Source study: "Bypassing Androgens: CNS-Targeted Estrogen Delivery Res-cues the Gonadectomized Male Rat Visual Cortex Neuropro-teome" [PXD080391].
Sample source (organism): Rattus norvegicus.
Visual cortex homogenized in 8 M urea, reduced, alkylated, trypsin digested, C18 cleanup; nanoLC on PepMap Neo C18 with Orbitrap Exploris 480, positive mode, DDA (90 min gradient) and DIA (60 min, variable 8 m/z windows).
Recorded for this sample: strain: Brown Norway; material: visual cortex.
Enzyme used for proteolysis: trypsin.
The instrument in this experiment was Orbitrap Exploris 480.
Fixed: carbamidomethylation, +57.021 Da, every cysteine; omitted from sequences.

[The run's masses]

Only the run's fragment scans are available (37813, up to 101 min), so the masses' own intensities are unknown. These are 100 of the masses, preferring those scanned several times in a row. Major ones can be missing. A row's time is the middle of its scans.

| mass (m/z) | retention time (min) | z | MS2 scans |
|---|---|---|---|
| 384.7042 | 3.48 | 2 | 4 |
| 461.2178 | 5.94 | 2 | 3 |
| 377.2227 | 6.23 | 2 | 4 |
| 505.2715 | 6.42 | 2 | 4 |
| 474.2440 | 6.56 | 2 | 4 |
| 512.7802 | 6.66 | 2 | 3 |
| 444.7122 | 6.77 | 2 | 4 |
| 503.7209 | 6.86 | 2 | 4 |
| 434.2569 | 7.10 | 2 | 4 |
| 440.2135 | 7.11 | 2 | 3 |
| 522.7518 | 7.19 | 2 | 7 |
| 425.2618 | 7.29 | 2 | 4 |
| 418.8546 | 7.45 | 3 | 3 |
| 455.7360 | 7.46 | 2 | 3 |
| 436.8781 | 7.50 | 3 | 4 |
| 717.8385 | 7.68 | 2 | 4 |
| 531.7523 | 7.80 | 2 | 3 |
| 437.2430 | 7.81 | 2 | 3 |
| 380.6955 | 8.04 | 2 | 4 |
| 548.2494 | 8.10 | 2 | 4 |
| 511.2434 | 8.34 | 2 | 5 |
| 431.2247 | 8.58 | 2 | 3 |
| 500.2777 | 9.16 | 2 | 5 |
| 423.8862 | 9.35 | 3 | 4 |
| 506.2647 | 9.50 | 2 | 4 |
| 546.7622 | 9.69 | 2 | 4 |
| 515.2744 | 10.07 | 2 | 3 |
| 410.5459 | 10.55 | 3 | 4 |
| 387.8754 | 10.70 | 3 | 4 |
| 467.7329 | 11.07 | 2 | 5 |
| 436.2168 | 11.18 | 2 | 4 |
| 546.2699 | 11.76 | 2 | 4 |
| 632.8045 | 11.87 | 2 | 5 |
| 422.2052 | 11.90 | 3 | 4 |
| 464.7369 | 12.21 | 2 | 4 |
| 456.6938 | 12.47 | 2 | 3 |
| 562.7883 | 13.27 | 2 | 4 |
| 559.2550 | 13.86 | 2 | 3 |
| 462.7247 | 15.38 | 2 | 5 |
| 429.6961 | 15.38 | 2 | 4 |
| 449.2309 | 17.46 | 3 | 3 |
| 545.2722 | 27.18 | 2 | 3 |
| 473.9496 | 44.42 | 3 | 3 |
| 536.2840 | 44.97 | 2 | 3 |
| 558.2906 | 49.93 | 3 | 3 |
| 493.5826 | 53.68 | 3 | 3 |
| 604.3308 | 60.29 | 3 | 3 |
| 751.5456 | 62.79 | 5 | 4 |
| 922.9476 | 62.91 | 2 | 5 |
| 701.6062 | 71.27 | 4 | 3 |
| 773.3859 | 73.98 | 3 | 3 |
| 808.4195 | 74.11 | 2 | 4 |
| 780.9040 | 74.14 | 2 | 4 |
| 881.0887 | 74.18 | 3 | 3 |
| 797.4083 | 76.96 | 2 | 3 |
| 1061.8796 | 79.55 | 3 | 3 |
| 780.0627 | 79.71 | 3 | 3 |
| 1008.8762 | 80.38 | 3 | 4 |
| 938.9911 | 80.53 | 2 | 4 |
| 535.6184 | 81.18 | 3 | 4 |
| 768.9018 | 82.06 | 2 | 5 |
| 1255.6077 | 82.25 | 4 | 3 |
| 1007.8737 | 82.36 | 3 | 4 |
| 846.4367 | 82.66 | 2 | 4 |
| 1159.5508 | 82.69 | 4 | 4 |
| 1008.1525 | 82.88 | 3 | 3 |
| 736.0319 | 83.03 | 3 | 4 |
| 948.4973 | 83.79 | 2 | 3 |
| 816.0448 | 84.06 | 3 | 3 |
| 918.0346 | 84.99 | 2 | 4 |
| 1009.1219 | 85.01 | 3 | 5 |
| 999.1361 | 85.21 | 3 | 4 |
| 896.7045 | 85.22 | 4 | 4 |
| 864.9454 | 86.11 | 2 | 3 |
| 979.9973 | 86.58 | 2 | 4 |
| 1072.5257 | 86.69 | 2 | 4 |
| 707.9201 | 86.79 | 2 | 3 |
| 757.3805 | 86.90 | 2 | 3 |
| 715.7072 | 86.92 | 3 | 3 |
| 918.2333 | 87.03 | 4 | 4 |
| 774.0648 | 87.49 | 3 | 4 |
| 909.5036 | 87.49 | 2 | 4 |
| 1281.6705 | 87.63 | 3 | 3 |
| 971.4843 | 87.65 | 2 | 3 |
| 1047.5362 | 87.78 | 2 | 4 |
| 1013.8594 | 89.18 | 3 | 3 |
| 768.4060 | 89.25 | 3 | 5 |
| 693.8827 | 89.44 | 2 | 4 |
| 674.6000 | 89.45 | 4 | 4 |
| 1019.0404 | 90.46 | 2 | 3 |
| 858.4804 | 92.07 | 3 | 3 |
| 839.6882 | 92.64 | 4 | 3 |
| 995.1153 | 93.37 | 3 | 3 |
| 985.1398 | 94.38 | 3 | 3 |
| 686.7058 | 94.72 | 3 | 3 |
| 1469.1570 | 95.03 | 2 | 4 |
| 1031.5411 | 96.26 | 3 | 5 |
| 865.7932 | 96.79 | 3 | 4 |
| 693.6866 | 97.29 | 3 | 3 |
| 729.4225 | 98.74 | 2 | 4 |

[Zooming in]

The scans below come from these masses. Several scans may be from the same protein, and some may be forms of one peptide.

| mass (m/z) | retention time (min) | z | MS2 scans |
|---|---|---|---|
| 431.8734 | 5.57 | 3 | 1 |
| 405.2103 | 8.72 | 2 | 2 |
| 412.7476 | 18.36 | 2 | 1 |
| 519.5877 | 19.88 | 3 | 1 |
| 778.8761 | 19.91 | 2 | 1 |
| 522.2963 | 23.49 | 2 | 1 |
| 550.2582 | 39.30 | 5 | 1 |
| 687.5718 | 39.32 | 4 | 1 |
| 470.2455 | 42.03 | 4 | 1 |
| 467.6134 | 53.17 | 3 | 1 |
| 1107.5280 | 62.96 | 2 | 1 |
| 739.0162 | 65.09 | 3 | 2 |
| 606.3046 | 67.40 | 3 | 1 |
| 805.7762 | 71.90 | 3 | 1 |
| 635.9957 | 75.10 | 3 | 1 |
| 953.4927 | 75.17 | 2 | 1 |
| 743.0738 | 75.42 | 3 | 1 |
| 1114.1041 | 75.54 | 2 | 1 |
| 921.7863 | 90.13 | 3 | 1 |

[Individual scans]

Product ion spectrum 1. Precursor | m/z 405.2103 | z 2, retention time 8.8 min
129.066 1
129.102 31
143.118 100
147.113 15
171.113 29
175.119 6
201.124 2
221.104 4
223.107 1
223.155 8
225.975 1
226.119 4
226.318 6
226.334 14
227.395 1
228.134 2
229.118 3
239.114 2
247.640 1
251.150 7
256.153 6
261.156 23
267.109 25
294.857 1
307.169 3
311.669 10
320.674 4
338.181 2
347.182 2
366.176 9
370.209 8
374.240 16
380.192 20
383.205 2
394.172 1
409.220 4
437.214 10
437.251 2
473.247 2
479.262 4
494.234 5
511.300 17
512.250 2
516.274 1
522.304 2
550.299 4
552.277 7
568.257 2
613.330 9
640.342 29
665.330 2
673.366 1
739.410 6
Candidate peptides:
1. KDSAFGGK, 0.65
Peak labels:
129.066 1 unassigned
129.102 31 y1-H2O
143.118 100 unassigned
147.113 15 y1
171.113 29 unassigned
175.119 6 unassigned
201.124 2 unassigned
221.104 4 unassigned
223.107 1 unassigned
223.155 8 unassigned
225.975 1 unassigned
226.119 4 b2-H2O
226.318 6 unassigned
226.334 14 unassigned
227.395 1 unassigned
228.134 2 unassigned
229.118 3 unassigned
239.114 2 unassigned
247.640 1 unassigned
251.150 7 unassigned
256.153 6 unassigned
261.156 23 y3
267.109 25 unassigned
294.857 1 unassigned
307.169 3 unassigned
311.669 10 unassigned
320.674 4 unassigned
338.181 2 unassigned
347.182 2 unassigned
366.176 9 unassigned
370.209 8 unassigned
374.240 16 unassigned
380.192 20 unassigned
383.205 2 unassigned
394.172 1 unassigned
409.220 4 unassigned
437.214 10 unassigned
437.251 2 unassigned
473.247 2 unassigned
479.262 4 y5
494.234 5 unassigned
511.300 17 unassigned
512.250 2 unassigned
516.274 1 unassigned
522.304 2 unassigned
550.299 4 unassigned
552.277 7 unassigned
568.257 2 unassigned
613.330 9 unassigned
640.342 29 unassigned
665.330 2 unassigned
673.366 1 unassigned
739.410 6 unassigned
Apparently also in the isolation window: AVEHINK (2+, m/z 405.73): 171.113 (b2), 374.240 (y3), 437.214 (b4), 511.300 (y4), 550.299 (b5), 640.342 (y5), 739.410 (y6)

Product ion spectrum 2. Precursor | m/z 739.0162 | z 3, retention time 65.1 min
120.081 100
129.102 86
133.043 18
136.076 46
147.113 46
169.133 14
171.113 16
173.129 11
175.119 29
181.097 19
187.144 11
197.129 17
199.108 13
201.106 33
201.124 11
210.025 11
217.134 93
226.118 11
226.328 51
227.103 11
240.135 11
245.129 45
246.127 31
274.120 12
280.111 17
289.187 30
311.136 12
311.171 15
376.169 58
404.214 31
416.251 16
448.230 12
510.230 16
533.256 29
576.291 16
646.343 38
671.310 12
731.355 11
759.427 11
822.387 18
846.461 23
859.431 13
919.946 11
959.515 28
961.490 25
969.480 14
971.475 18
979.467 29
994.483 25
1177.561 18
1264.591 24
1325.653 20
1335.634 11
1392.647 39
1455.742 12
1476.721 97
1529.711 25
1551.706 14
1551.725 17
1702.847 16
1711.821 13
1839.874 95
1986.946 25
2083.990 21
Candidate peptides:
1. MPFPVNHGASSEDSLLQ(+0.98)DAAK, 0.99
Peak labels:
120.081 100 immonium F
129.102 86 y1-H2O
133.043 18 unassigned
136.076 46 unassigned
147.113 46 y1
169.133 14 PV-CO internal
171.113 16 unassigned
173.129 11 unassigned
175.119 29 unassigned
181.097 19 unassigned
187.144 11 unassigned
197.129 17 PV internal
199.108 13 unassigned
201.106 33 a2
201.124 11 y2-NH3
210.025 11 unassigned
217.134 93 PF-CO internal
226.118 11 unassigned
226.328 51 unassigned
227.103 11 unassigned
240.135 11 unassigned
245.129 45 PF internal
246.127 31 unassigned
274.120 12 unassigned
280.111 17 unassigned
289.187 30 y3
311.136 12 unassigned
311.171 15 PVN internal
376.169 58 b3
404.214 31 y4
416.251 16 unassigned
448.230 12 PVNH internal
510.230 16 unassigned
533.256 29 y5
576.291 16 PVNHGA internal
646.343 38 y6
671.310 12 unassigned
731.355 11 unassigned
759.427 11 y7
822.387 18 y16++
846.461 23 y8
859.431 13 unassigned
919.946 11 unassigned
959.515 28 unassigned
961.490 25 y9
969.480 14 unassigned
971.475 18 unassigned
979.467 29 unassigned
994.483 25 unassigned
1177.561 18 y11
1264.591 24 y12
1325.653 20 unassigned
1335.634 11 y13
1392.647 39 y14
1455.742 12 unassigned
1476.721 97 unassigned
1529.711 25 y15
1551.706 14 b15-H2O
1551.725 17 unassigned
1702.847 16 unassigned
1711.821 13 unassigned
1839.874 95 y18
1986.946 25 y19
2083.990 21 y20

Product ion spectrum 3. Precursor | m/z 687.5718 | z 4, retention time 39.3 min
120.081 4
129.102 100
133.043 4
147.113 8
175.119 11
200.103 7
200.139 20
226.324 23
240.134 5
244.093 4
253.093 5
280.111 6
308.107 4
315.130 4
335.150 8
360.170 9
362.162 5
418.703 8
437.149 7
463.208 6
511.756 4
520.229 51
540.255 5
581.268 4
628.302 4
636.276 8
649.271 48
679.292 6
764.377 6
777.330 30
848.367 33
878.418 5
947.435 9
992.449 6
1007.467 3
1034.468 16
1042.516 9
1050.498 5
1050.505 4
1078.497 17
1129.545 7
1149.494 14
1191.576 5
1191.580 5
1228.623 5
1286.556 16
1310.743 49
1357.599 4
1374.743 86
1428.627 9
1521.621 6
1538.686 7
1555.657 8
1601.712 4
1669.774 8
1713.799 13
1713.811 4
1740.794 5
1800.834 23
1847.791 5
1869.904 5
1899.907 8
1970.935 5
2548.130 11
Candidate peptides:
1. AKCFEKNEAIQAAHDSVAQEGQCR, 0.99
Peak labels:
120.081 4 immonium F
129.102 100 unassigned
133.043 4 immonium C(cam)
147.113 8 unassigned
175.119 11 y1
200.103 7 QA internal
200.139 20 b2
226.324 23 unassigned
240.134 5 unassigned
244.093 4 NE internal
253.093 5 HD internal
280.111 6 CF-CO internal
308.107 4 CF internal
315.130 4 NEA internal
335.150 8 y2
360.170 9 b3
362.162 5 unassigned
418.703 8 unassigned
437.149 7 CFE internal
463.208 6 y3
511.756 4 unassigned
520.229 51 y4
540.255 5 unassigned
581.268 4 unassigned
628.302 4 unassigned
636.276 8 b5
649.271 48 y5
679.292 6 y12++
764.377 6 b6
777.330 30 y6
848.367 33 y7
878.418 5 b7
947.435 9 y8
992.449 6 y18++
1007.467 3 b8
1034.468 16 y9
1042.516 9 unassigned
1050.498 5 unassigned
1050.505 4 a9
1078.497 17 b9
1129.545 7 unassigned
1149.494 14 y10
1191.576 5 unassigned
1191.580 5 b10
1228.623 5 unassigned
1286.556 16 y11
1310.743 49 unassigned
1357.599 4 y12
1374.743 86 unassigned
1428.627 9 y13
1521.621 6 unassigned
1538.686 7 y14-H2O
1555.657 8 unassigned
1601.712 4 unassigned
1669.774 8 y15
1713.799 13 b15
1713.811 4 unassigned
1740.794 5 y16
1800.834 23 b16
1847.791 5 unassigned
1869.904 5 unassigned
1899.907 8 b17
1970.935 5 b18
2548.130 11 y22

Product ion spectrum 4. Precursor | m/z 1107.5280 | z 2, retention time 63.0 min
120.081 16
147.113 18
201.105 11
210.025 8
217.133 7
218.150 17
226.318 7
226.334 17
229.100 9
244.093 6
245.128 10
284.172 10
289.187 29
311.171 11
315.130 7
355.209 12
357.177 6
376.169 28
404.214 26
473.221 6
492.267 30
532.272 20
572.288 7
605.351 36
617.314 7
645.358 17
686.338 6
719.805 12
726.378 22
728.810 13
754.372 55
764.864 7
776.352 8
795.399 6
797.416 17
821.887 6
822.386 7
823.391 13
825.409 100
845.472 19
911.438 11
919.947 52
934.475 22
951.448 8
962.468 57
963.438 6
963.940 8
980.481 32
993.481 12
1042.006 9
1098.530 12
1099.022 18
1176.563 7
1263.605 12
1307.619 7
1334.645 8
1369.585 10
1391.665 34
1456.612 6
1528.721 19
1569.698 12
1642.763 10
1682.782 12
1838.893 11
Relative to scan 2, this peptide measures about 0.99 Da lighter. The peaks in common include scan 2's b3, y1, y3 and y4. Moved by the same mass: that scan's y5 to 532.272, y6 to 645.358, y8 to 845.472, y11 to 1176.563, y12 to 1263.605.
Candidate peptides:
1. MPFPVNHGASSEDSLLQDAAK, 0.99
Peak labels:
120.081 16 immonium F
147.113 18 y1
201.105 11 a2
210.025 8 unassigned
217.133 7 PF-CO internal
218.150 17 y2
226.318 7 unassigned
226.334 17 unassigned
229.100 9 b2
244.093 6 QD internal
245.128 10 PF internal
284.172 10 unassigned
289.187 29 y3
311.171 11 PVN internal
315.130 7 QDA internal
355.209 12 unassigned
357.177 6 LQD internal
376.169 28 b3
404.214 26 y4
473.221 6 b4
492.267 30 unassigned
532.272 20 y5
572.288 7 b5
605.351 36 unassigned
617.314 7 unassigned
645.358 17 y6
686.338 6 b6
719.805 12 b14-H2O++
726.378 22 unassigned
728.810 13 b14++
754.372 55 unassigned
764.864 7 y15++
776.352 8 b15-H2O++
795.399 6 a7
797.416 17 unassigned
821.887 6 y16++
822.386 7 y16++ M+1
823.391 13 b7
825.409 100 unassigned
845.472 19 y8
911.438 11 y18-NH3++
919.947 52 y18++
934.475 22 unassigned
951.448 8 b9
962.468 57 unassigned
963.438 6 b18++
963.940 8 b18++ M+1
980.481 32 unassigned
993.481 12 y19++
1042.006 9 y20++
1098.530 12 p-H2O++
1099.022 18 p-NH3++
1176.563 7 y11
1263.605 12 y12
1307.619 7 unassigned
1334.645 8 y13
1369.585 10 b13
1391.665 34 y14
1456.612 6 b14
1528.721 19 y15
1569.698 12 b15
1642.763 10 y16
1682.782 12 b16
1838.893 11 y18

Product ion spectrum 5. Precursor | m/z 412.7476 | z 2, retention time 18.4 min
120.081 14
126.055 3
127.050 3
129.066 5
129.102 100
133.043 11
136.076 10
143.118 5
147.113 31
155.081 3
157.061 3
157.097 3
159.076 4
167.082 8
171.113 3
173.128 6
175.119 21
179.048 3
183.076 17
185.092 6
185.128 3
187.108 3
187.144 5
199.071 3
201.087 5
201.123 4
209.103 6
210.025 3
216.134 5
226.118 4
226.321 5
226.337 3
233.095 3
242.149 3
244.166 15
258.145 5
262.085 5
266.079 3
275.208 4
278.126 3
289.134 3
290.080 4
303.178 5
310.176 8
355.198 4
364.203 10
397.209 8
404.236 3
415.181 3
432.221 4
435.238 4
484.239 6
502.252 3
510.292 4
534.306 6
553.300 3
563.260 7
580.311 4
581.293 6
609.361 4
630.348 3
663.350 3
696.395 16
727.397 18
Candidate peptides:
1. KVSSIYK, 0.85
Peak labels:
120.081 14 unassigned
126.055 3 unassigned
127.050 3 unassigned
129.066 5 unassigned
129.102 100 y1-H2O
133.043 11 unassigned
136.076 10 immonium Y
143.118 5 unassigned
147.113 31 y1
155.081 3 unassigned
157.061 3 unassigned
157.097 3 unassigned
159.076 4 unassigned
167.082 8 unassigned
171.113 3 unassigned
173.128 6 unassigned
175.119 21 unassigned
179.048 3 unassigned
183.076 17 unassigned
185.092 6 unassigned
185.128 3 unassigned
187.108 3 unassigned
187.144 5 unassigned
199.071 3 unassigned
201.087 5 unassigned
201.123 4 unassigned
209.103 6 unassigned
210.025 3 unassigned
216.134 5 unassigned
226.118 4 unassigned
226.321 5 unassigned
226.337 3 unassigned
233.095 3 unassigned
242.149 3 unassigned
244.166 15 unassigned
258.145 5 unassigned
262.085 5 unassigned
266.079 3 unassigned
275.208 4 unassigned
278.126 3 unassigned
289.134 3 unassigned
290.080 4 unassigned
303.178 5 unassigned
310.176 8 y2
355.198 4 unassigned
364.203 10 unassigned
397.209 8 unassigned
404.236 3 p-NH3++
415.181 3 unassigned
432.221 4 unassigned
435.238 4 unassigned
484.239 6 unassigned
502.252 3 unassigned
510.292 4 y4
534.306 6 unassigned
553.300 3 unassigned
563.260 7 unassigned
580.311 4 unassigned
581.293 6 unassigned
609.361 4 unassigned
630.348 3 unassigned
663.350 3 unassigned
696.395 16 y6
727.397 18 unassigned

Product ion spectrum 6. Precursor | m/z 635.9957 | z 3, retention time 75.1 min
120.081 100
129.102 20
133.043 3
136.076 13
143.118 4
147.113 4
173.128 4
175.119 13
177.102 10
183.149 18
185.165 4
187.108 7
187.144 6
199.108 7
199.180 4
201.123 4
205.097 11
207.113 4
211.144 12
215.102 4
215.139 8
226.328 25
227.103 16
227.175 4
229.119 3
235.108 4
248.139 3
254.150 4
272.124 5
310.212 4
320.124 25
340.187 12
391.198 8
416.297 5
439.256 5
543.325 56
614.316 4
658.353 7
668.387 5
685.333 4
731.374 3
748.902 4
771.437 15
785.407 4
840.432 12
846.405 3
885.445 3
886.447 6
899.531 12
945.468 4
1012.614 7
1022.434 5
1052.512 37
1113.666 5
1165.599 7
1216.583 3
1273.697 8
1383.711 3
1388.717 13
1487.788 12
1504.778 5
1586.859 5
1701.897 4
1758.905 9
Candidate peptides:
1. FGDVVDCTLKLDPITGR, 0.99
Peak labels:
120.081 100 immonium F
129.102 20 unassigned
133.043 3 immonium C(cam)
136.076 13 unassigned
143.118 4 unassigned
147.113 4 unassigned
173.128 4 unassigned
175.119 13 y1
177.102 10 a2
183.149 18 PI-CO internal
185.165 4 unassigned
187.108 7 DV-CO internal
187.144 6 TL-CO internal
199.108 7 unassigned
199.180 4 unassigned
201.123 4 LD-CO internal
205.097 11 b2
207.113 4 unassigned
211.144 12 PI internal
215.102 4 DV internal
215.139 8 TL internal
226.328 25 unassigned
227.103 16 unassigned
227.175 4 unassigned
229.119 3 LD internal
235.108 4 unassigned
248.139 3 unassigned
254.150 4 unassigned
272.124 5 GDV internal
310.212 4 unassigned
320.124 25 b3
340.187 12 unassigned
391.198 8 unassigned
416.297 5 unassigned
439.256 5 LDPI internal
543.325 56 y5
614.316 4 unassigned
658.353 7 y6
668.387 5 unassigned
685.333 4 unassigned
731.374 3 unassigned
748.902 4 unassigned
771.437 15 y7
785.407 4 unassigned
840.432 12 unassigned
846.405 3 unassigned
885.445 3 unassigned
886.447 6 unassigned
899.531 12 y8
945.468 4 unassigned
1012.614 7 y9
1022.434 5 unassigned
1052.512 37 unassigned
1113.666 5 y10
1165.599 7 unassigned
1216.583 3 unassigned
1273.697 8 y11
1383.711 3 unassigned
1388.717 13 y12
1487.788 12 y13
1504.778 5 unassigned
1586.859 5 y14
1701.897 4 y15
1758.905 9 y16
Apparently also in the isolation window: YASICQQNGIVPIVEPEILPDGDHDLKR (5+, m/z 636.13): 235.108 (b2), 416.297 (y3), 668.387 (y5), 840.432 (y7), 1022.434 (b9), 1052.512 (y9), 1165.599 (y10), 1504.778 (y13)

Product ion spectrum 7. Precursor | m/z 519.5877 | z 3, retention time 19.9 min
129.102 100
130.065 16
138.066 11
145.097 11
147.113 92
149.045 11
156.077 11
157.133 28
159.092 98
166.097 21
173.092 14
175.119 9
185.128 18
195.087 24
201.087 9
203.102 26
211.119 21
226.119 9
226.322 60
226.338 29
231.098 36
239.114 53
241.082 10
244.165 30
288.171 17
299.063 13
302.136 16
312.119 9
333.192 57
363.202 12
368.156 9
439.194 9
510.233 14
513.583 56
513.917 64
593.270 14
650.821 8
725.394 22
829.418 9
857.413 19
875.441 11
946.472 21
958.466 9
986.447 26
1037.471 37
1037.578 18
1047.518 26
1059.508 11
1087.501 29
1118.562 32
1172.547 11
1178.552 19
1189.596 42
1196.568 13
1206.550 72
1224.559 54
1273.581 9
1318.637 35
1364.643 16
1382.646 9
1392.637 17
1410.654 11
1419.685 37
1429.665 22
Candidate peptides:
1. HTEAATAQREEWK, 0.99
Peak labels:
129.102 100 y1-H2O
130.065 16 unassigned
138.066 11 unassigned
145.097 11 AT-CO internal
147.113 92 y1
149.045 11 unassigned
156.077 11 unassigned
157.133 28 unassigned
159.092 98 immonium W
166.097 21 unassigned
173.092 14 AT internal
175.119 9 unassigned
185.128 18 unassigned
195.087 24 unassigned
201.087 9 EA internal
203.102 26 TE-CO internal
211.119 21 a2
226.119 9 unassigned
226.322 60 unassigned
226.338 29 unassigned
231.098 36 TE internal
239.114 53 b2
241.082 10 unassigned
244.165 30 unassigned
288.171 17 unassigned
299.063 13 unassigned
302.136 16 TEA internal
312.119 9 unassigned
333.192 57 y2
363.202 12 unassigned
368.156 9 b3
439.194 9 b4
510.233 14 b5
513.583 56 p-H2O+++
513.917 64 p-H2O+++ M+1
593.270 14 b6-H2O
650.821 8 y11-H2O++
725.394 22 unassigned
829.418 9 unassigned
857.413 19 unassigned
875.441 11 y6
946.472 21 y7
958.466 9 unassigned
986.447 26 unassigned
1037.471 37 unassigned
1037.578 18 unassigned
1047.518 26 y8
1059.508 11 unassigned
1087.501 29 unassigned
1118.562 32 y9
1172.547 11 unassigned
1178.552 19 unassigned
1189.596 42 y10
1196.568 13 a11
1206.550 72 b11-H2O
1224.559 54 b11
1273.581 9 unassigned
1318.637 35 y11
1364.643 16 unassigned
1382.646 9 unassigned
1392.637 17 b12-H2O
1410.654 11 unassigned
1419.685 37 y12
1429.665 22 unassigned

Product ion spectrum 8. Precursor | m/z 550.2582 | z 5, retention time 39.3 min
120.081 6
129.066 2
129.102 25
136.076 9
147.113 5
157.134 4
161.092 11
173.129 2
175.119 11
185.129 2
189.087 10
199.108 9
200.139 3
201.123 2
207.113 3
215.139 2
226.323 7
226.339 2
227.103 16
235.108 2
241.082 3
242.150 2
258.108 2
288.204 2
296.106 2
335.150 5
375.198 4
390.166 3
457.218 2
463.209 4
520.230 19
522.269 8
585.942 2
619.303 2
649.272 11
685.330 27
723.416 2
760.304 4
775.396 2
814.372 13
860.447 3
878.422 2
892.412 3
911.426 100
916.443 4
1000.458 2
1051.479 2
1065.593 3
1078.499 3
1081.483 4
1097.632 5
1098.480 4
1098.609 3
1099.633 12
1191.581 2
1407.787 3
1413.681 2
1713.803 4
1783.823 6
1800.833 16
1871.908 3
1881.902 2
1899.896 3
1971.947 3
Same neutral mass as scan 3, in a different charge state and at about the same time. Recurring here: that scan's b15, b16, b17, y1, y2, y3, y4 and y5.
Candidate peptides:
1. AKCFEKNEAIQAAHDSVAQEGQCR, 0.99
Peak labels:
120.081 6 immonium F
129.066 2 unassigned
129.102 25 unassigned
136.076 9 unassigned
147.113 5 unassigned
157.134 4 unassigned
161.092 11 unassigned
173.129 2 unassigned
175.119 11 y1
185.129 2 unassigned
189.087 10 unassigned
199.108 9 unassigned
200.139 3 b2
201.123 2 unassigned
207.113 3 unassigned
215.139 2 unassigned
226.323 7 unassigned
226.339 2 unassigned
227.103 16 unassigned
235.108 2 unassigned
241.082 3 unassigned
242.150 2 unassigned
258.108 2 unassigned
288.204 2 unassigned
296.106 2 unassigned
335.150 5 y2
375.198 4 unassigned
390.166 3 unassigned
457.218 2 unassigned
463.209 4 y3
520.230 19 y4
522.269 8 unassigned
585.942 2 unassigned
619.303 2 unassigned
649.272 11 y5
685.330 27 unassigned
723.416 2 unassigned
760.304 4 y6-NH3
775.396 2 unassigned
814.372 13 unassigned
860.447 3 unassigned
878.422 2 b7
892.412 3 b16-NH3++
911.426 100 unassigned
916.443 4 unassigned
1000.458 2 unassigned
1051.479 2 unassigned
1065.593 3 unassigned
1078.499 3 b9
1081.483 4 unassigned
1097.632 5 unassigned
1098.480 4 unassigned
1098.609 3 unassigned
1099.633 12 unassigned
1191.581 2 b10
1407.787 3 unassigned
1413.681 2 unassigned
1713.803 4 b15
1783.823 6 unassigned
1800.833 16 b16
1871.908 3 a17
1881.902 2 b17-H2O
1899.896 3 b17
1971.947 3 unassigned

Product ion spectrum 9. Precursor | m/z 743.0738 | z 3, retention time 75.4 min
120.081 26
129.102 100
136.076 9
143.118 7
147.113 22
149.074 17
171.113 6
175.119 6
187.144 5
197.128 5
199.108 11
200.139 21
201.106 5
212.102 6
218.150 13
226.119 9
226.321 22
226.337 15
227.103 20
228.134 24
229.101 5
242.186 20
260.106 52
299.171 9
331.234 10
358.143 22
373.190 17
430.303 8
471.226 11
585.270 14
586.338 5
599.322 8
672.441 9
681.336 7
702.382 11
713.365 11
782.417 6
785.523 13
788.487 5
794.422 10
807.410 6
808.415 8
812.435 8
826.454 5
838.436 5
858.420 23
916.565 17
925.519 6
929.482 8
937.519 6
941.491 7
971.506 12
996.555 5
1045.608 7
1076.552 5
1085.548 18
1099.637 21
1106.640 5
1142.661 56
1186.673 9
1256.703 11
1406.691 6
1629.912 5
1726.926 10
Candidate peptides:
1. MQLKPMEINPEMLNKVLAK, 0.99
Peak labels:
120.081 26 unassigned
129.102 100 y1-H2O
136.076 9 unassigned
143.118 7 unassigned
147.113 22 y1
149.074 17 unassigned
171.113 6 unassigned
175.119 6 unassigned
187.144 5 unassigned
197.128 5 unassigned
199.108 11 unassigned
200.139 21 y2-H2O
201.106 5 unassigned
212.102 6 unassigned
218.150 13 y2
226.119 9 unassigned
226.321 22 unassigned
226.337 15 unassigned
227.103 20 unassigned
228.134 24 unassigned
229.101 5 unassigned
242.186 20 unassigned
260.106 52 b2
299.171 9 unassigned
331.234 10 y3
358.143 22 PME internal
373.190 17 b3
430.303 8 y4
471.226 11 PMEI internal
585.270 14 PMEIN internal
586.338 5 unassigned
599.322 8 unassigned
672.441 9 y6
681.336 7 unassigned
702.382 11 unassigned
713.365 11 PEMLNK internal
782.417 6 unassigned
785.523 13 y7
788.487 5 unassigned
794.422 10 unassigned
807.410 6 unassigned
808.415 8 unassigned
812.435 8 unassigned
826.454 5 unassigned
838.436 5 unassigned
858.420 23 b7
916.565 17 y8
925.519 6 unassigned
929.482 8 unassigned
937.519 6 unassigned
941.491 7 unassigned
971.506 12 b8
996.555 5 unassigned
1045.608 7 y9
1076.552 5 unassigned
1085.548 18 b9
1099.637 21 unassigned
1106.640 5 unassigned
1142.661 56 y10
1186.673 9 unassigned
1256.703 11 y11
1406.691 6 unassigned
1629.912 5 unassigned
1726.926 10 y15

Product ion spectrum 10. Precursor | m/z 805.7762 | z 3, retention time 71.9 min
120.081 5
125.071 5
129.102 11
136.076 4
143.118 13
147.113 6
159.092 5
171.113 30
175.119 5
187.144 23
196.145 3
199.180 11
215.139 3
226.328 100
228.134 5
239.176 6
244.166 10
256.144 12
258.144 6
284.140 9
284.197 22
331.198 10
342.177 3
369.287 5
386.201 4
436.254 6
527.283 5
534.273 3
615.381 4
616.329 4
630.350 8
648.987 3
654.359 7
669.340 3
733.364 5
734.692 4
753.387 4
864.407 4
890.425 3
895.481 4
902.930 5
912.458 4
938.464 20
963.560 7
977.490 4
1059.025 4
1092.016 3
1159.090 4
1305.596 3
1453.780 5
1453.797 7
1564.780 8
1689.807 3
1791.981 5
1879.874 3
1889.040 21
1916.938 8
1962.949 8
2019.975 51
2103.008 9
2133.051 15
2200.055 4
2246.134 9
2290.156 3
Candidate peptides:
1. GLENLPPLQPQQHPVLPVPGER, 0.90
Peak labels:
120.081 5 unassigned
125.071 5 unassigned
129.102 11 unassigned
136.076 4 unassigned
143.118 13 a2
147.113 6 unassigned
159.092 5 unassigned
171.113 30 b2
175.119 5 y1
187.144 23 unassigned
196.145 3 unassigned
199.180 11 unassigned
215.139 3 unassigned
226.328 100 unassigned
228.134 5 unassigned
239.176 6 unassigned
244.166 10 unassigned
256.144 12 unassigned
258.144 6 unassigned
284.140 9 unassigned
284.197 22 unassigned
331.198 10 unassigned
342.177 3 unassigned
369.287 5 unassigned
386.201 4 unassigned
436.254 6 unassigned
527.283 5 b5
534.273 3 unassigned
615.381 4 unassigned
616.329 4 unassigned
630.350 8 unassigned
648.987 3 unassigned
654.359 7 y6
669.340 3 unassigned
733.364 5 unassigned
734.692 4 unassigned
753.387 4 unassigned
864.407 4 unassigned
890.425 3 unassigned
895.481 4 unassigned
902.930 5 unassigned
912.458 4 unassigned
938.464 20 unassigned
963.560 7 y9
977.490 4 unassigned
1059.025 4 unassigned
1092.016 3 unassigned
1159.090 4 unassigned
1305.596 3 unassigned
1453.780 5 unassigned
1453.797 7 y13
1564.780 8 unassigned
1689.807 3 unassigned
1791.981 5 y16
1879.874 3 unassigned
1889.040 21 y17
1916.938 8 unassigned
1962.949 8 unassigned
2019.975 51 unassigned
2103.008 9 unassigned
2133.051 15 unassigned
2200.055 4 unassigned
2246.134 9 unassigned
2290.156 3 unassigned
Apparently also in the isolation window: VALIGSPVDLTYRYDHLGDSPK (3+, m/z 806.09): 147.113 (y1), 244.166 (y2), 284.197 (b3), 331.198 (y3), 616.329 (y6), 753.387 (y7), 1564.780 (y13), 1962.949 (y17), 2019.975 (y18), 2133.051 (y19), 2246.134 (y20)

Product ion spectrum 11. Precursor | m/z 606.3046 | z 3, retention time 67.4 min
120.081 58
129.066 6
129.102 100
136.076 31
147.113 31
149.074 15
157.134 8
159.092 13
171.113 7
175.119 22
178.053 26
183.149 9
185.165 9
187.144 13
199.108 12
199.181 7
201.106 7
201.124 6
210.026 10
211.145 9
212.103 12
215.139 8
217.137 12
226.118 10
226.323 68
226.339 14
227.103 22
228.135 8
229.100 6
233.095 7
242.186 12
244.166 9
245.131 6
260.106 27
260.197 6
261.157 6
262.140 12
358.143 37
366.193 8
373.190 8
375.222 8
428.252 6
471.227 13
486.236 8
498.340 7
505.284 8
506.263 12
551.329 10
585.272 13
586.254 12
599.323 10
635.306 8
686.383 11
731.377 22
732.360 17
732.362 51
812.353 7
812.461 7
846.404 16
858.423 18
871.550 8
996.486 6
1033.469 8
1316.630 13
Relative to scan 9, this peptide measures about 410.31 Da lighter. Shared peaks include scan 9's b2, b3, b7 and y1. Shifted by that mass: scan 9's y6 to 262.140 (y2 here), y7 to 375.222 (y3 here), y8 to 506.263 (y4 here), y9 to 635.306 (y5 here), y10 to 732.360 (y6 here).
Candidate peptides:
1. MQLKPMEINPEMLN(+0.98)K, 0.98
Peak labels:
120.081 58 unassigned
129.066 6 unassigned
129.102 100 y1-H2O
136.076 31 unassigned
147.113 31 y1
149.074 15 unassigned
157.134 8 unassigned
159.092 13 unassigned
171.113 7 unassigned
175.119 22 unassigned
178.053 26 unassigned
183.149 9 unassigned
185.165 9 unassigned
187.144 13 unassigned
199.108 12 unassigned
199.181 7 unassigned
201.106 7 unassigned
201.124 6 unassigned
210.026 10 unassigned
211.145 9 unassigned
212.103 12 unassigned
215.139 8 unassigned
217.137 12 unassigned
226.118 10 unassigned
226.323 68 unassigned
226.339 14 unassigned
227.103 22 unassigned
228.135 8 unassigned
229.100 6 unassigned
233.095 7 unassigned
242.186 12 unassigned
244.166 9 unassigned
245.131 6 unassigned
260.106 27 b2
260.197 6 unassigned
261.157 6 unassigned
262.140 12 y2
358.143 37 unassigned
366.193 8 unassigned
373.190 8 b3
375.222 8 y3
428.252 6 unassigned
471.227 13 unassigned
486.236 8 unassigned
498.340 7 unassigned
505.284 8 unassigned
506.263 12 y4
551.329 10 unassigned
585.272 13 unassigned
586.254 12 unassigned
599.323 10 unassigned
635.306 8 y5
686.383 11 unassigned
731.377 22 unassigned
732.360 17 y6
732.362 51 unassigned
812.353 7 unassigned
812.461 7 unassigned
846.404 16 y7
858.423 18 b7
871.550 8 unassigned
996.486 6 unassigned
1033.469 8 unassigned
1316.630 13 y11

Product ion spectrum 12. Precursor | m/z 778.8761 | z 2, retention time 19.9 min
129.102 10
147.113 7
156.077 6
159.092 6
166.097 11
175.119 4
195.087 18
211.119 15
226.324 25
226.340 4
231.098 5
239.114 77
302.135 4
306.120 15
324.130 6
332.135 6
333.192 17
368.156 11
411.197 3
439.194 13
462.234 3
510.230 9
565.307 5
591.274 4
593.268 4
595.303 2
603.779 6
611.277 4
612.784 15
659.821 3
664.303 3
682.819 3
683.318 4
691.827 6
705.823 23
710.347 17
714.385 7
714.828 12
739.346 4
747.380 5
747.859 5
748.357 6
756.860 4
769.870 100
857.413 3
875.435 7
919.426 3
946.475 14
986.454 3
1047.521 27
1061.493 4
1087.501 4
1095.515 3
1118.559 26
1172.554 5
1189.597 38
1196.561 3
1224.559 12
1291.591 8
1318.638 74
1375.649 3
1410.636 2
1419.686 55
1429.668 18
Same neutral mass as scan 7, in a different charge state and at about the same time. Shared peaks include scan 7's y2, y6, y7, y8, y9, y10, y11 and y12.
Candidate peptides:
1. HTEAATAQREEWK, 0.99
Peak labels:
129.102 10 y1-H2O
147.113 7 y1
156.077 6 unassigned
159.092 6 immonium W
166.097 11 unassigned
175.119 4 unassigned
195.087 18 unassigned
211.119 15 a2
226.324 25 unassigned
226.340 4 unassigned
231.098 5 TE internal
239.114 77 b2
302.135 4 TEA internal
306.120 15 unassigned
324.130 6 unassigned
332.135 6 unassigned
333.192 17 y2
368.156 11 b3
411.197 3 a4
439.194 13 b4
462.234 3 y3
510.230 9 b5
565.307 5 unassigned
591.274 4 y4
593.268 4 b6-H2O
595.303 2 y10++
603.779 6 b11-H2O++
611.277 4 b6
612.784 15 b11++
659.821 3 y11++
664.303 3 b7-H2O
682.819 3 unassigned
683.318 4 unassigned
691.827 6 unassigned
705.823 23 b12++
710.347 17 y12++
714.385 7 unassigned
714.828 12 unassigned
739.346 4 unassigned
747.380 5 y5
747.859 5 unassigned
748.357 6 unassigned
756.860 4 unassigned
769.870 100 p-H2O++
857.413 3 unassigned
875.435 7 y6
919.426 3 unassigned
946.475 14 y7
986.454 3 unassigned
1047.521 27 y8
1061.493 4 unassigned
1087.501 4 unassigned
1095.515 3 b10
1118.559 26 y9
1172.554 5 unassigned
1189.597 38 y10
1196.561 3 a11
1224.559 12 b11
1291.591 8 unassigned
1318.638 74 y11
1375.649 3 unassigned
1410.636 2 b12
1419.686 55 y12
1429.668 18 unassigned

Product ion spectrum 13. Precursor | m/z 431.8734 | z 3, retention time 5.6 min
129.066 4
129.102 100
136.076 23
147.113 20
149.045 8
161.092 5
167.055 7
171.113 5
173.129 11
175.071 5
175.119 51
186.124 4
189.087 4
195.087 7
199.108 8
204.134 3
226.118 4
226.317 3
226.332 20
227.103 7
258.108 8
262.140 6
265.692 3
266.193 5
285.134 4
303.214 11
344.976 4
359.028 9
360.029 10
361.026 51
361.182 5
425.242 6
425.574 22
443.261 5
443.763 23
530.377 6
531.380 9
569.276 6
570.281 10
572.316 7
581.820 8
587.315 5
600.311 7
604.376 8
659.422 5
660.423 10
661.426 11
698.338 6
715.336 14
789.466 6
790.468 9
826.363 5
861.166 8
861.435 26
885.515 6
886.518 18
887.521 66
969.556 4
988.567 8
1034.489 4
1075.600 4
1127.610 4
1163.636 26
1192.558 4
Candidate peptides:
1. TSAHYEENKSK, 0.30
Peak labels:
129.066 4 unassigned
129.102 100 y1-H2O
136.076 23 immonium Y
147.113 20 y1
149.045 8 unassigned
161.092 5 a2
167.055 7 unassigned
171.113 5 unassigned
173.129 11 unassigned
175.071 5 unassigned
175.119 51 unassigned
186.124 4 unassigned
189.087 4 b2
195.087 7 unassigned
199.108 8 unassigned
204.134 3 unassigned
226.118 4 unassigned
226.317 3 unassigned
226.332 20 unassigned
227.103 7 unassigned
258.108 8 unassigned
262.140 6 unassigned
265.692 3 unassigned
266.193 5 unassigned
285.134 4 unassigned
303.214 11 unassigned
344.976 4 unassigned
359.028 9 unassigned
360.029 10 unassigned
361.026 51 unassigned
361.182 5 unassigned
425.242 6 unassigned
425.574 22 unassigned
443.261 5 unassigned
443.763 23 unassigned
530.377 6 unassigned
531.380 9 unassigned
569.276 6 unassigned
570.281 10 unassigned
572.316 7 unassigned
581.820 8 unassigned
587.315 5 y5-H2O
600.311 7 unassigned
604.376 8 unassigned
659.422 5 unassigned
660.423 10 unassigned
661.426 11 unassigned
698.338 6 unassigned
715.336 14 unassigned
789.466 6 unassigned
790.468 9 unassigned
826.363 5 unassigned
861.166 8 unassigned
861.435 26 unassigned
885.515 6 unassigned
886.518 18 unassigned
887.521 66 unassigned
969.556 4 unassigned
988.567 8 unassigned
1034.489 4 y8
1075.600 4 unassigned
1127.610 4 unassigned
1163.636 26 unassigned
1192.558 4 y10

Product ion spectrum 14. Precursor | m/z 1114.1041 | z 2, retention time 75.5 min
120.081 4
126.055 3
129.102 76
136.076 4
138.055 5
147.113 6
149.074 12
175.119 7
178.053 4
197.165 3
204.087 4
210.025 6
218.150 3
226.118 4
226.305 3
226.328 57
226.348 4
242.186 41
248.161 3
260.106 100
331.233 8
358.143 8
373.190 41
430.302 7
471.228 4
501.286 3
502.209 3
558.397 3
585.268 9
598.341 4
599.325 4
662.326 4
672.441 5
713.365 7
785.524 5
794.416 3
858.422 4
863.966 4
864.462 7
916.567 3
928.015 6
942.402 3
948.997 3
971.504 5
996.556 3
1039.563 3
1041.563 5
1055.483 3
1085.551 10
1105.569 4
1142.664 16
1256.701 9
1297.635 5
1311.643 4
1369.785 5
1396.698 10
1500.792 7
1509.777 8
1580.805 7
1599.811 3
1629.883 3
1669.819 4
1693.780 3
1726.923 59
The same neutral mass as scan 9, at another charge and at about the same time. Recurring here: scan 9's y3, y4, y6, y7, y8, y10, y11 and y15.
Candidate peptides:
1. MQLKPMEINPEMLNKVLAK, 0.99
Peak labels:
120.081 4 unassigned
126.055 3 unassigned
129.102 76 y1-H2O
136.076 4 unassigned
138.055 5 unassigned
147.113 6 y1
149.074 12 unassigned
175.119 7 unassigned
178.053 4 unassigned
197.165 3 unassigned
204.087 4 unassigned
210.025 6 unassigned
218.150 3 y2
226.118 4 unassigned
226.305 3 unassigned
226.328 57 unassigned
226.348 4 unassigned
242.186 41 LK internal
248.161 3 unassigned
260.106 100 b2
331.233 8 y3
358.143 8 PME internal
373.190 41 b3
430.302 7 y4
471.228 4 PMEI internal
501.286 3 b4
502.209 3 unassigned
558.397 3 y5
585.268 9 PMEIN internal
598.341 4 b5
599.325 4 unassigned
662.326 4 unassigned
672.441 5 y6
713.365 7 PEMLNK internal
785.524 5 y7
794.416 3 unassigned
858.422 4 b7
863.966 4 y15++
864.462 7 y15++ M+1
916.567 3 y8
928.015 6 y16++
942.402 3 unassigned
948.997 3 b16++
971.504 5 b8
996.556 3 unassigned
1039.563 3 unassigned
1041.563 5 unassigned
1055.483 3 unassigned
1085.551 10 b9
1105.569 4 unassigned
1142.664 16 y10
1256.701 9 y11
1297.635 5 unassigned
1311.643 4 b11
1369.785 5 y12
1396.698 10 unassigned
1500.792 7 unassigned
1509.777 8 unassigned
1580.805 7 unassigned
1599.811 3 unassigned
1629.883 3 y14
1669.819 4 b14
1693.780 3 unassigned
1726.923 59 y15

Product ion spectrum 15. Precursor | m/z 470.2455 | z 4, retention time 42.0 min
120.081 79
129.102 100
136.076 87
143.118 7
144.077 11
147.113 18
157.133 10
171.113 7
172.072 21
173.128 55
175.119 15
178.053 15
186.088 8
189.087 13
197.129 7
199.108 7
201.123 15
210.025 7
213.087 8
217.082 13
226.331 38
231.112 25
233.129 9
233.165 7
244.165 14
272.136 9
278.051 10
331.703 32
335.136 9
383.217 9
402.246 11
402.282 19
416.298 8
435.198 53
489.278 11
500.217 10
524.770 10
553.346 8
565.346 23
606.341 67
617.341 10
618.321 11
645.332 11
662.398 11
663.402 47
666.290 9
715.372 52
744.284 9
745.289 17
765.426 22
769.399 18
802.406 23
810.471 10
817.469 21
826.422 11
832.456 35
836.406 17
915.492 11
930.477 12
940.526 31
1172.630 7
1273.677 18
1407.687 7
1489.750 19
Candidate peptides:
1. QFLSETEKLSPEDRAK, 0.99
Peak labels:
120.081 79 immonium F
129.102 100 y1-H2O
136.076 87 unassigned
143.118 7 unassigned
144.077 11 unassigned
147.113 18 y1
157.133 10 unassigned
171.113 7 unassigned
172.072 21 unassigned
173.128 55 unassigned
175.119 15 unassigned
178.053 15 unassigned
186.088 8 unassigned
189.087 13 unassigned
197.129 7 unassigned
199.108 7 unassigned
201.123 15 y2-NH3
210.025 7 unassigned
213.087 8 unassigned
217.082 13 unassigned
226.331 38 unassigned
231.112 25 unassigned
233.129 9 unassigned
233.165 7 unassigned
244.165 14 unassigned
272.136 9 unassigned
278.051 10 unassigned
331.703 32 unassigned
335.136 9 unassigned
383.217 9 unassigned
402.246 11 unassigned
402.282 19 unassigned
416.298 8 unassigned
435.198 53 unassigned
489.278 11 y4
500.217 10 unassigned
524.770 10 unassigned
553.346 8 unassigned
565.346 23 unassigned
606.341 67 unassigned
617.341 10 unassigned
618.321 11 y5
645.332 11 unassigned
662.398 11 unassigned
663.402 47 unassigned
666.290 9 unassigned
715.372 52 y6
744.284 9 unassigned
745.289 17 unassigned
765.426 22 unassigned
769.399 18 unassigned
802.406 23 y7
810.471 10 unassigned
817.469 21 unassigned
826.422 11 unassigned
832.456 35 unassigned
836.406 17 unassigned
915.492 11 y8
930.477 12 unassigned
940.526 31 unassigned
1172.630 7 y10
1273.677 18 y11
1407.687 7 unassigned
1489.750 19 y13

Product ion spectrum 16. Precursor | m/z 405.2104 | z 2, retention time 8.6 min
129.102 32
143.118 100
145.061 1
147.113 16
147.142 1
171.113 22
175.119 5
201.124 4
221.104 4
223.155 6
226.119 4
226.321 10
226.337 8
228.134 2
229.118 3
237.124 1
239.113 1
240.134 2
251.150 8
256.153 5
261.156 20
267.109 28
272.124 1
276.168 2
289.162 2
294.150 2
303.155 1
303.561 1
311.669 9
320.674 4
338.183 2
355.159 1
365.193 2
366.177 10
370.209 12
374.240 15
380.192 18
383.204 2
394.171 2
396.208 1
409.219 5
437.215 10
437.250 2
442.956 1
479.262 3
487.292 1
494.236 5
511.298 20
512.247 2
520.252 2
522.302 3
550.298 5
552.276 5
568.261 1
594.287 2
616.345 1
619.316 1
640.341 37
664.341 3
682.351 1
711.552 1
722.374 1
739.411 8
Candidate peptides:
1. KDSAFGGK, 0.80
Peak labels:
129.102 32 y1-H2O
143.118 100 unassigned
145.061 1 unassigned
147.113 16 y1
147.142 1 unassigned
171.113 22 unassigned
175.119 5 unassigned
201.124 4 unassigned
221.104 4 unassigned
223.155 6 unassigned
226.119 4 b2-H2O
226.321 10 unassigned
226.337 8 unassigned
228.134 2 unassigned
229.118 3 unassigned
237.124 1 unassigned
239.113 1 unassigned
240.134 2 y5++
251.150 8 unassigned
256.153 5 unassigned
261.156 20 y3
267.109 28 unassigned
272.124 1 unassigned
276.168 2 unassigned
289.162 2 unassigned
294.150 2 unassigned
303.155 1 unassigned
303.561 1 unassigned
311.669 9 unassigned
320.674 4 unassigned
338.183 2 unassigned
355.159 1 unassigned
365.193 2 unassigned
366.177 10 unassigned
370.209 12 unassigned
374.240 15 unassigned
380.192 18 unassigned
383.204 2 unassigned
394.171 2 unassigned
396.208 1 p-H2O++
409.219 5 unassigned
437.215 10 unassigned
437.250 2 unassigned
442.956 1 unassigned
479.262 3 y5
487.292 1 unassigned
494.236 5 unassigned
511.298 20 unassigned
512.247 2 unassigned
520.252 2 unassigned
522.302 3 unassigned
550.298 5 unassigned
552.276 5 unassigned
568.261 1 unassigned
594.287 2 unassigned
616.345 1 unassigned
619.316 1 unassigned
640.341 37 unassigned
664.341 3 unassigned
682.351 1 unassigned
711.552 1 unassigned
722.374 1 unassigned
739.411 8 unassigned
Apparently also in the isolation window: AVEHINK (2+, m/z 405.73): 171.113 (b2), 374.240 (y3), 437.215 (b4), 511.298 (y4), 550.298 (b5), 640.341 (y5), 664.341 (b6), 739.411 (y6)

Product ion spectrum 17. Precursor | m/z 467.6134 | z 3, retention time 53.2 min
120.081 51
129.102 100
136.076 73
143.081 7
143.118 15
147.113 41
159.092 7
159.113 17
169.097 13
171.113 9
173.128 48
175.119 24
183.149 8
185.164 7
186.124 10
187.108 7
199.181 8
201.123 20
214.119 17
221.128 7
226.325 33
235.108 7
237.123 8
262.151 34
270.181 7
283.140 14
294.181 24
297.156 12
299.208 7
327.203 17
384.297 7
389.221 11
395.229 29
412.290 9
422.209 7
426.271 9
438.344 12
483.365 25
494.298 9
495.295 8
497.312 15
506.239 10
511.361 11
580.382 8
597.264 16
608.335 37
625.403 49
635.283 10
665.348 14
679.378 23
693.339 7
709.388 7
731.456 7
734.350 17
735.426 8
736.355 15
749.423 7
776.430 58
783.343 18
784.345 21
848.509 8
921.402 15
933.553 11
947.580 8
Candidate peptides:
1. LKGLVNPANVTFK, 0.99
Peak labels:
120.081 51 immonium F
129.102 100 y1-H2O
136.076 73 unassigned
143.081 7 unassigned
143.118 15 unassigned
147.113 41 y1
159.092 7 unassigned
159.113 17 unassigned
169.097 13 unassigned
171.113 9 unassigned
173.128 48 unassigned
175.119 24 unassigned
183.149 8 unassigned
185.164 7 unassigned
186.124 10 unassigned
187.108 7 unassigned
199.181 8 unassigned
201.123 20 unassigned
214.119 17 unassigned
221.128 7 unassigned
226.325 33 unassigned
235.108 7 unassigned
237.123 8 unassigned
262.151 34 unassigned
270.181 7 GLV internal
283.140 14 NPA internal
294.181 24 y2
297.156 12 unassigned
299.208 7 b3
327.203 17 LVN internal
384.297 7 a4
389.221 11 unassigned
395.229 29 y3
412.290 9 b4
422.209 7 unassigned
426.271 9 unassigned
438.344 12 unassigned
483.365 25 a5
494.298 9 y4
495.295 8 b10-NH3++
497.312 15 unassigned
506.239 10 unassigned
511.361 11 b5
580.382 8 unassigned
597.264 16 unassigned
608.335 37 y5
625.403 49 b6
635.283 10 unassigned
665.348 14 unassigned
679.378 23 y6
693.339 7 unassigned
709.388 7 unassigned
731.456 7 unassigned
734.350 17 unassigned
735.426 8 unassigned
736.355 15 unassigned
749.423 7 unassigned
776.430 58 y7
783.343 18 unassigned
784.345 21 unassigned
848.509 8 unassigned
921.402 15 unassigned
933.553 11 unassigned
947.580 8 unassigned

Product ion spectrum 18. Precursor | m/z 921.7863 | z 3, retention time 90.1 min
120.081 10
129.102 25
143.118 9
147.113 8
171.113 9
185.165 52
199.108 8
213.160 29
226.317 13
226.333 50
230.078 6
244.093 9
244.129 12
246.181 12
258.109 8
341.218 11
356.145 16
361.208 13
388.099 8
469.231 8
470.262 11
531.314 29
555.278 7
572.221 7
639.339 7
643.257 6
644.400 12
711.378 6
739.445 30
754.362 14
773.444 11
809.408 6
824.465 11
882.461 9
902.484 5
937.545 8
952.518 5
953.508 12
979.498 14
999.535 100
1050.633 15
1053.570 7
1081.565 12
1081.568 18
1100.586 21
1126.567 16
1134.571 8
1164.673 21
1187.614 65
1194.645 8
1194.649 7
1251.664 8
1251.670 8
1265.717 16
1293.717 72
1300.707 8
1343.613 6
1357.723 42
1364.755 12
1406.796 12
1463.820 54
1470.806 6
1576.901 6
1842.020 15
Candidate peptides:
1. DNVPFHGLVFPCSALGAEDNYTLVK, 0.90
Peak labels:
120.081 10 immonium F
129.102 25 y1-H2O
143.118 9 unassigned
147.113 8 y1
171.113 9 unassigned
185.165 52 unassigned
199.108 8 unassigned
213.160 29 unassigned
226.317 13 unassigned
226.333 50 unassigned
230.078 6 b2
244.093 9 unassigned
244.129 12 unassigned
246.181 12 y2
258.109 8 unassigned
341.218 11 unassigned
356.145 16 unassigned
361.208 13 unassigned
388.099 8 unassigned
469.231 8 unassigned
470.262 11 unassigned
531.314 29 unassigned
555.278 7 y10++
572.221 7 unassigned
639.339 7 unassigned
643.257 6 unassigned
644.400 12 unassigned
711.378 6 unassigned
739.445 30 unassigned
754.362 14 unassigned
773.444 11 unassigned
809.408 6 unassigned
824.465 11 unassigned
882.461 9 unassigned
902.484 5 unassigned
937.545 8 unassigned
952.518 5 unassigned
953.508 12 unassigned
979.498 14 b9
999.535 100 unassigned
1050.633 15 unassigned
1053.570 7 unassigned
1081.565 12 unassigned
1081.568 18 unassigned
1100.586 21 unassigned
1126.567 16 b10
1134.571 8 unassigned
1164.673 21 unassigned
1187.614 65 unassigned
1194.645 8 unassigned
1194.649 7 unassigned
1251.664 8 unassigned
1251.670 8 unassigned
1265.717 16 unassigned
1293.717 72 unassigned
1300.707 8 unassigned
1343.613 6 unassigned
1357.723 42 unassigned
1364.755 12 unassigned
1406.796 12 unassigned
1463.820 54 unassigned
1470.806 6 unassigned
1576.901 6 unassigned
1842.020 15 unassigned

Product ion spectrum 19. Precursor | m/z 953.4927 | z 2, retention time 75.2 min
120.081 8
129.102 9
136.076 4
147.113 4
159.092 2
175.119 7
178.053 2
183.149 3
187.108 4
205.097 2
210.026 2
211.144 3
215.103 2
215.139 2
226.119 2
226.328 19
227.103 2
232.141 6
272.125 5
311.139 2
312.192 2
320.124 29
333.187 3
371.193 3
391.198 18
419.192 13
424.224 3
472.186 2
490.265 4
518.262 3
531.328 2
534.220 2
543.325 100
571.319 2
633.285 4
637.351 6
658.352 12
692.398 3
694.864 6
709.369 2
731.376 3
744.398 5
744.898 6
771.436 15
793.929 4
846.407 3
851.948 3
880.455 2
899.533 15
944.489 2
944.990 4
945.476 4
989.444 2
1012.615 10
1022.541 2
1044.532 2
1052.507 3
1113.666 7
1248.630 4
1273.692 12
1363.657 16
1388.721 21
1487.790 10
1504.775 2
Same neutral mass as scan 6, in a different charge state and at about the same time. Recurring here: scan 6's y6, y7, y8, y9, y10, y11, y12 and y13.
Candidate peptides:
1. FGDVVDCTLKLDPITGR, 0.99
Peak labels:
120.081 8 immonium F
129.102 9 unassigned
136.076 4 unassigned
147.113 4 unassigned
159.092 2 unassigned
175.119 7 y1
178.053 2 unassigned
183.149 3 PI-CO internal
187.108 4 DV-CO internal
205.097 2 b2
210.026 2 unassigned
211.144 3 PI internal
215.103 2 DV internal
215.139 2 TL internal
226.119 2 unassigned
226.328 19 unassigned
227.103 2 unassigned
232.141 6 y2
272.125 5 GDV internal
311.139 2 unassigned
312.192 2 PIT internal
320.124 29 b3
333.187 3 y3
371.193 3 GDVV internal
391.198 18 a4
419.192 13 b4
424.224 3 unassigned
472.186 2 unassigned
490.265 4 a5
518.262 3 b5
531.328 2 unassigned
534.220 2 unassigned
543.325 100 y5
571.319 2 unassigned
633.285 4 b6
637.351 6 y11++
658.352 12 y6
692.398 3 unassigned
694.864 6 y12++
709.369 2 unassigned
731.376 3 unassigned
744.398 5 y13++
744.898 6 y13++ M+1
771.436 15 y7
793.929 4 y14++
846.407 3 unassigned
851.948 3 unassigned
880.455 2 unassigned
899.533 15 y8
944.489 2 p-H2O++
944.990 4 p-H2O++ M+1
945.476 4 unassigned
989.444 2 b9-H2O
1012.615 10 y9
1022.541 2 unassigned
1044.532 2 unassigned
1052.507 3 unassigned
1113.666 7 y10
1248.630 4 b11
1273.692 12 y11
1363.657 16 b12
1388.721 21 y12
1487.790 10 y13
1504.775 2 unassigned

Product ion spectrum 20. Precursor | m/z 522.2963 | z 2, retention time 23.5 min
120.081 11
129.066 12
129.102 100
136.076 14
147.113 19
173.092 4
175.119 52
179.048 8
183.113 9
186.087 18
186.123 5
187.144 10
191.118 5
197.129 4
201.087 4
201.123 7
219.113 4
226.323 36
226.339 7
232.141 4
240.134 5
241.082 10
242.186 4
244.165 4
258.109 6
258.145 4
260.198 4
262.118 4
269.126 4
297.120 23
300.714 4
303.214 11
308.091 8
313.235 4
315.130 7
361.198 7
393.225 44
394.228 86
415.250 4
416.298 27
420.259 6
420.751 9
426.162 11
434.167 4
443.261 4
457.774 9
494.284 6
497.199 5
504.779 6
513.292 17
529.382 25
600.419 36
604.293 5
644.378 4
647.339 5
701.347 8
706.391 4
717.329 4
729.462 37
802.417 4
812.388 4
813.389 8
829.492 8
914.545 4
Candidate peptides:
1. EGQEAILKR, 0.99
Peak labels:
120.081 11 unassigned
129.066 12 unassigned
129.102 100 unassigned
136.076 14 unassigned
147.113 19 unassigned
173.092 4 unassigned
175.119 52 y1
179.048 8 unassigned
183.113 9 unassigned
186.087 18 unassigned
186.123 5 unassigned
187.144 10 unassigned
191.118 5 unassigned
197.129 4 unassigned
201.087 4 unassigned
201.123 7 unassigned
219.113 4 unassigned
226.323 36 unassigned
226.339 7 unassigned
232.141 4 unassigned
240.134 5 unassigned
241.082 10 unassigned
242.186 4 unassigned
244.165 4 unassigned
258.109 6 unassigned
258.145 4 unassigned
260.198 4 unassigned
262.118 4 unassigned
269.126 4 unassigned
297.120 23 b3-H2O
300.714 4 y5++
303.214 11 y2
308.091 8 unassigned
313.235 4 unassigned
315.130 7 b3
361.198 7 unassigned
393.225 44 unassigned
394.228 86 unassigned
415.250 4 unassigned
416.298 27 y3
420.259 6 y7-H2O++
420.751 9 y7-NH3++
426.162 11 b4-H2O
434.167 4 unassigned
443.261 4 unassigned
457.774 9 y8++
494.284 6 unassigned
497.199 5 b5-H2O
504.779 6 unassigned
513.292 17 p-H2O++
529.382 25 y4
600.419 36 y5
604.293 5 unassigned
644.378 4 unassigned
647.339 5 unassigned
701.347 8 unassigned
706.391 4 unassigned
717.329 4 unassigned
729.462 37 y6
802.417 4 unassigned
812.388 4 unassigned
813.389 8 unassigned
829.492 8 unassigned
914.545 4 y8

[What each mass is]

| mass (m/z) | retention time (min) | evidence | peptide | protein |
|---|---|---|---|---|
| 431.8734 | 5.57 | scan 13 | TSAHYEENKSK (only a guess) | Cyfip2, if the peptide is right |
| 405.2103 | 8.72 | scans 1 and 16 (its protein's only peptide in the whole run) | KDSAFGGK (uncertain) | Ncor1, if the peptide is right (rests on one peptide) |
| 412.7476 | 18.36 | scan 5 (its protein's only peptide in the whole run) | KVSSIYK | Scn2a (rests on one peptide) |
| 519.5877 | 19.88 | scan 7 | HTEAATAQREEWK | Hnrnpd |
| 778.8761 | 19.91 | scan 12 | HTEAATAQREEWK | Hnrnpd |
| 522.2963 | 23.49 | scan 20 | EGQEAILKR | Dcps |
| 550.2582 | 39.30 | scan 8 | AKCFEKNEAIQAAHDSVAQEGQCR | Uchl1 |
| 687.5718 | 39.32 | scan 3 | AKCFEKNEAIQAAHDSVAQEGQCR | Uchl1 |
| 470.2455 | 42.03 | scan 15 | QFLSETEKLSPEDRAK | Uchl1 |
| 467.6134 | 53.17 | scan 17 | LKGLVNPANVTFK | Lypla1 |
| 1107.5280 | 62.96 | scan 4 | MPFPVNHGASSEDSLLQDAAK | Uchl1 |
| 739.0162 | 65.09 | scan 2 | MPFPVNHGASSEDSLLQ(+0.98)DAAK | Uchl1 |
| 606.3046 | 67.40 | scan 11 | MQLKPMEINPEMLN(+0.98)K | Uchl1 |
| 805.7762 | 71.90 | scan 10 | GLENLPPLQPQQHPVLPVPGER | Mars1 |
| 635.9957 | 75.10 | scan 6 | FGDVVDCTLKLDPITGR | Hnrnpd |
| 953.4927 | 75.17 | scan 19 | FGDVVDCTLKLDPITGR | Hnrnpd |
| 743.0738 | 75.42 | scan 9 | MQLKPMEINPEMLNKVLAK | Uchl1 |
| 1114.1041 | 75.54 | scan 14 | MQLKPMEINPEMLNKVLAK | Uchl1 |
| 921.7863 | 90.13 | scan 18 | DNVPFHGLVFPCSALGAEDNYTLVK | Mars1 |

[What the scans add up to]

- Scans 2, 3, 4, 8, 9, 11, 14 and 15: 5 peptides of Ubiquitin carboxyl-terminal hydrolase isozyme L1 (Uchl1, Q00981). These scans cover residues 1-19, 116-153 and 179-199 of its 223 residues.
- Scans 6, 7, 12 and 19: 2 peptides of Heterogeneous nuclear ribonucleoprotein D0 (Hnrnpd, Q9JJ54). These scans cover residues 84-96 and 118-134 of its 353 residues.
- Scans 10 and 18: 2 peptides of Methionine--tRNA ligase, cytoplasmic (Mars1, D3Z941). These scans cover residues 245-266 and 557-581 of its 979 residues.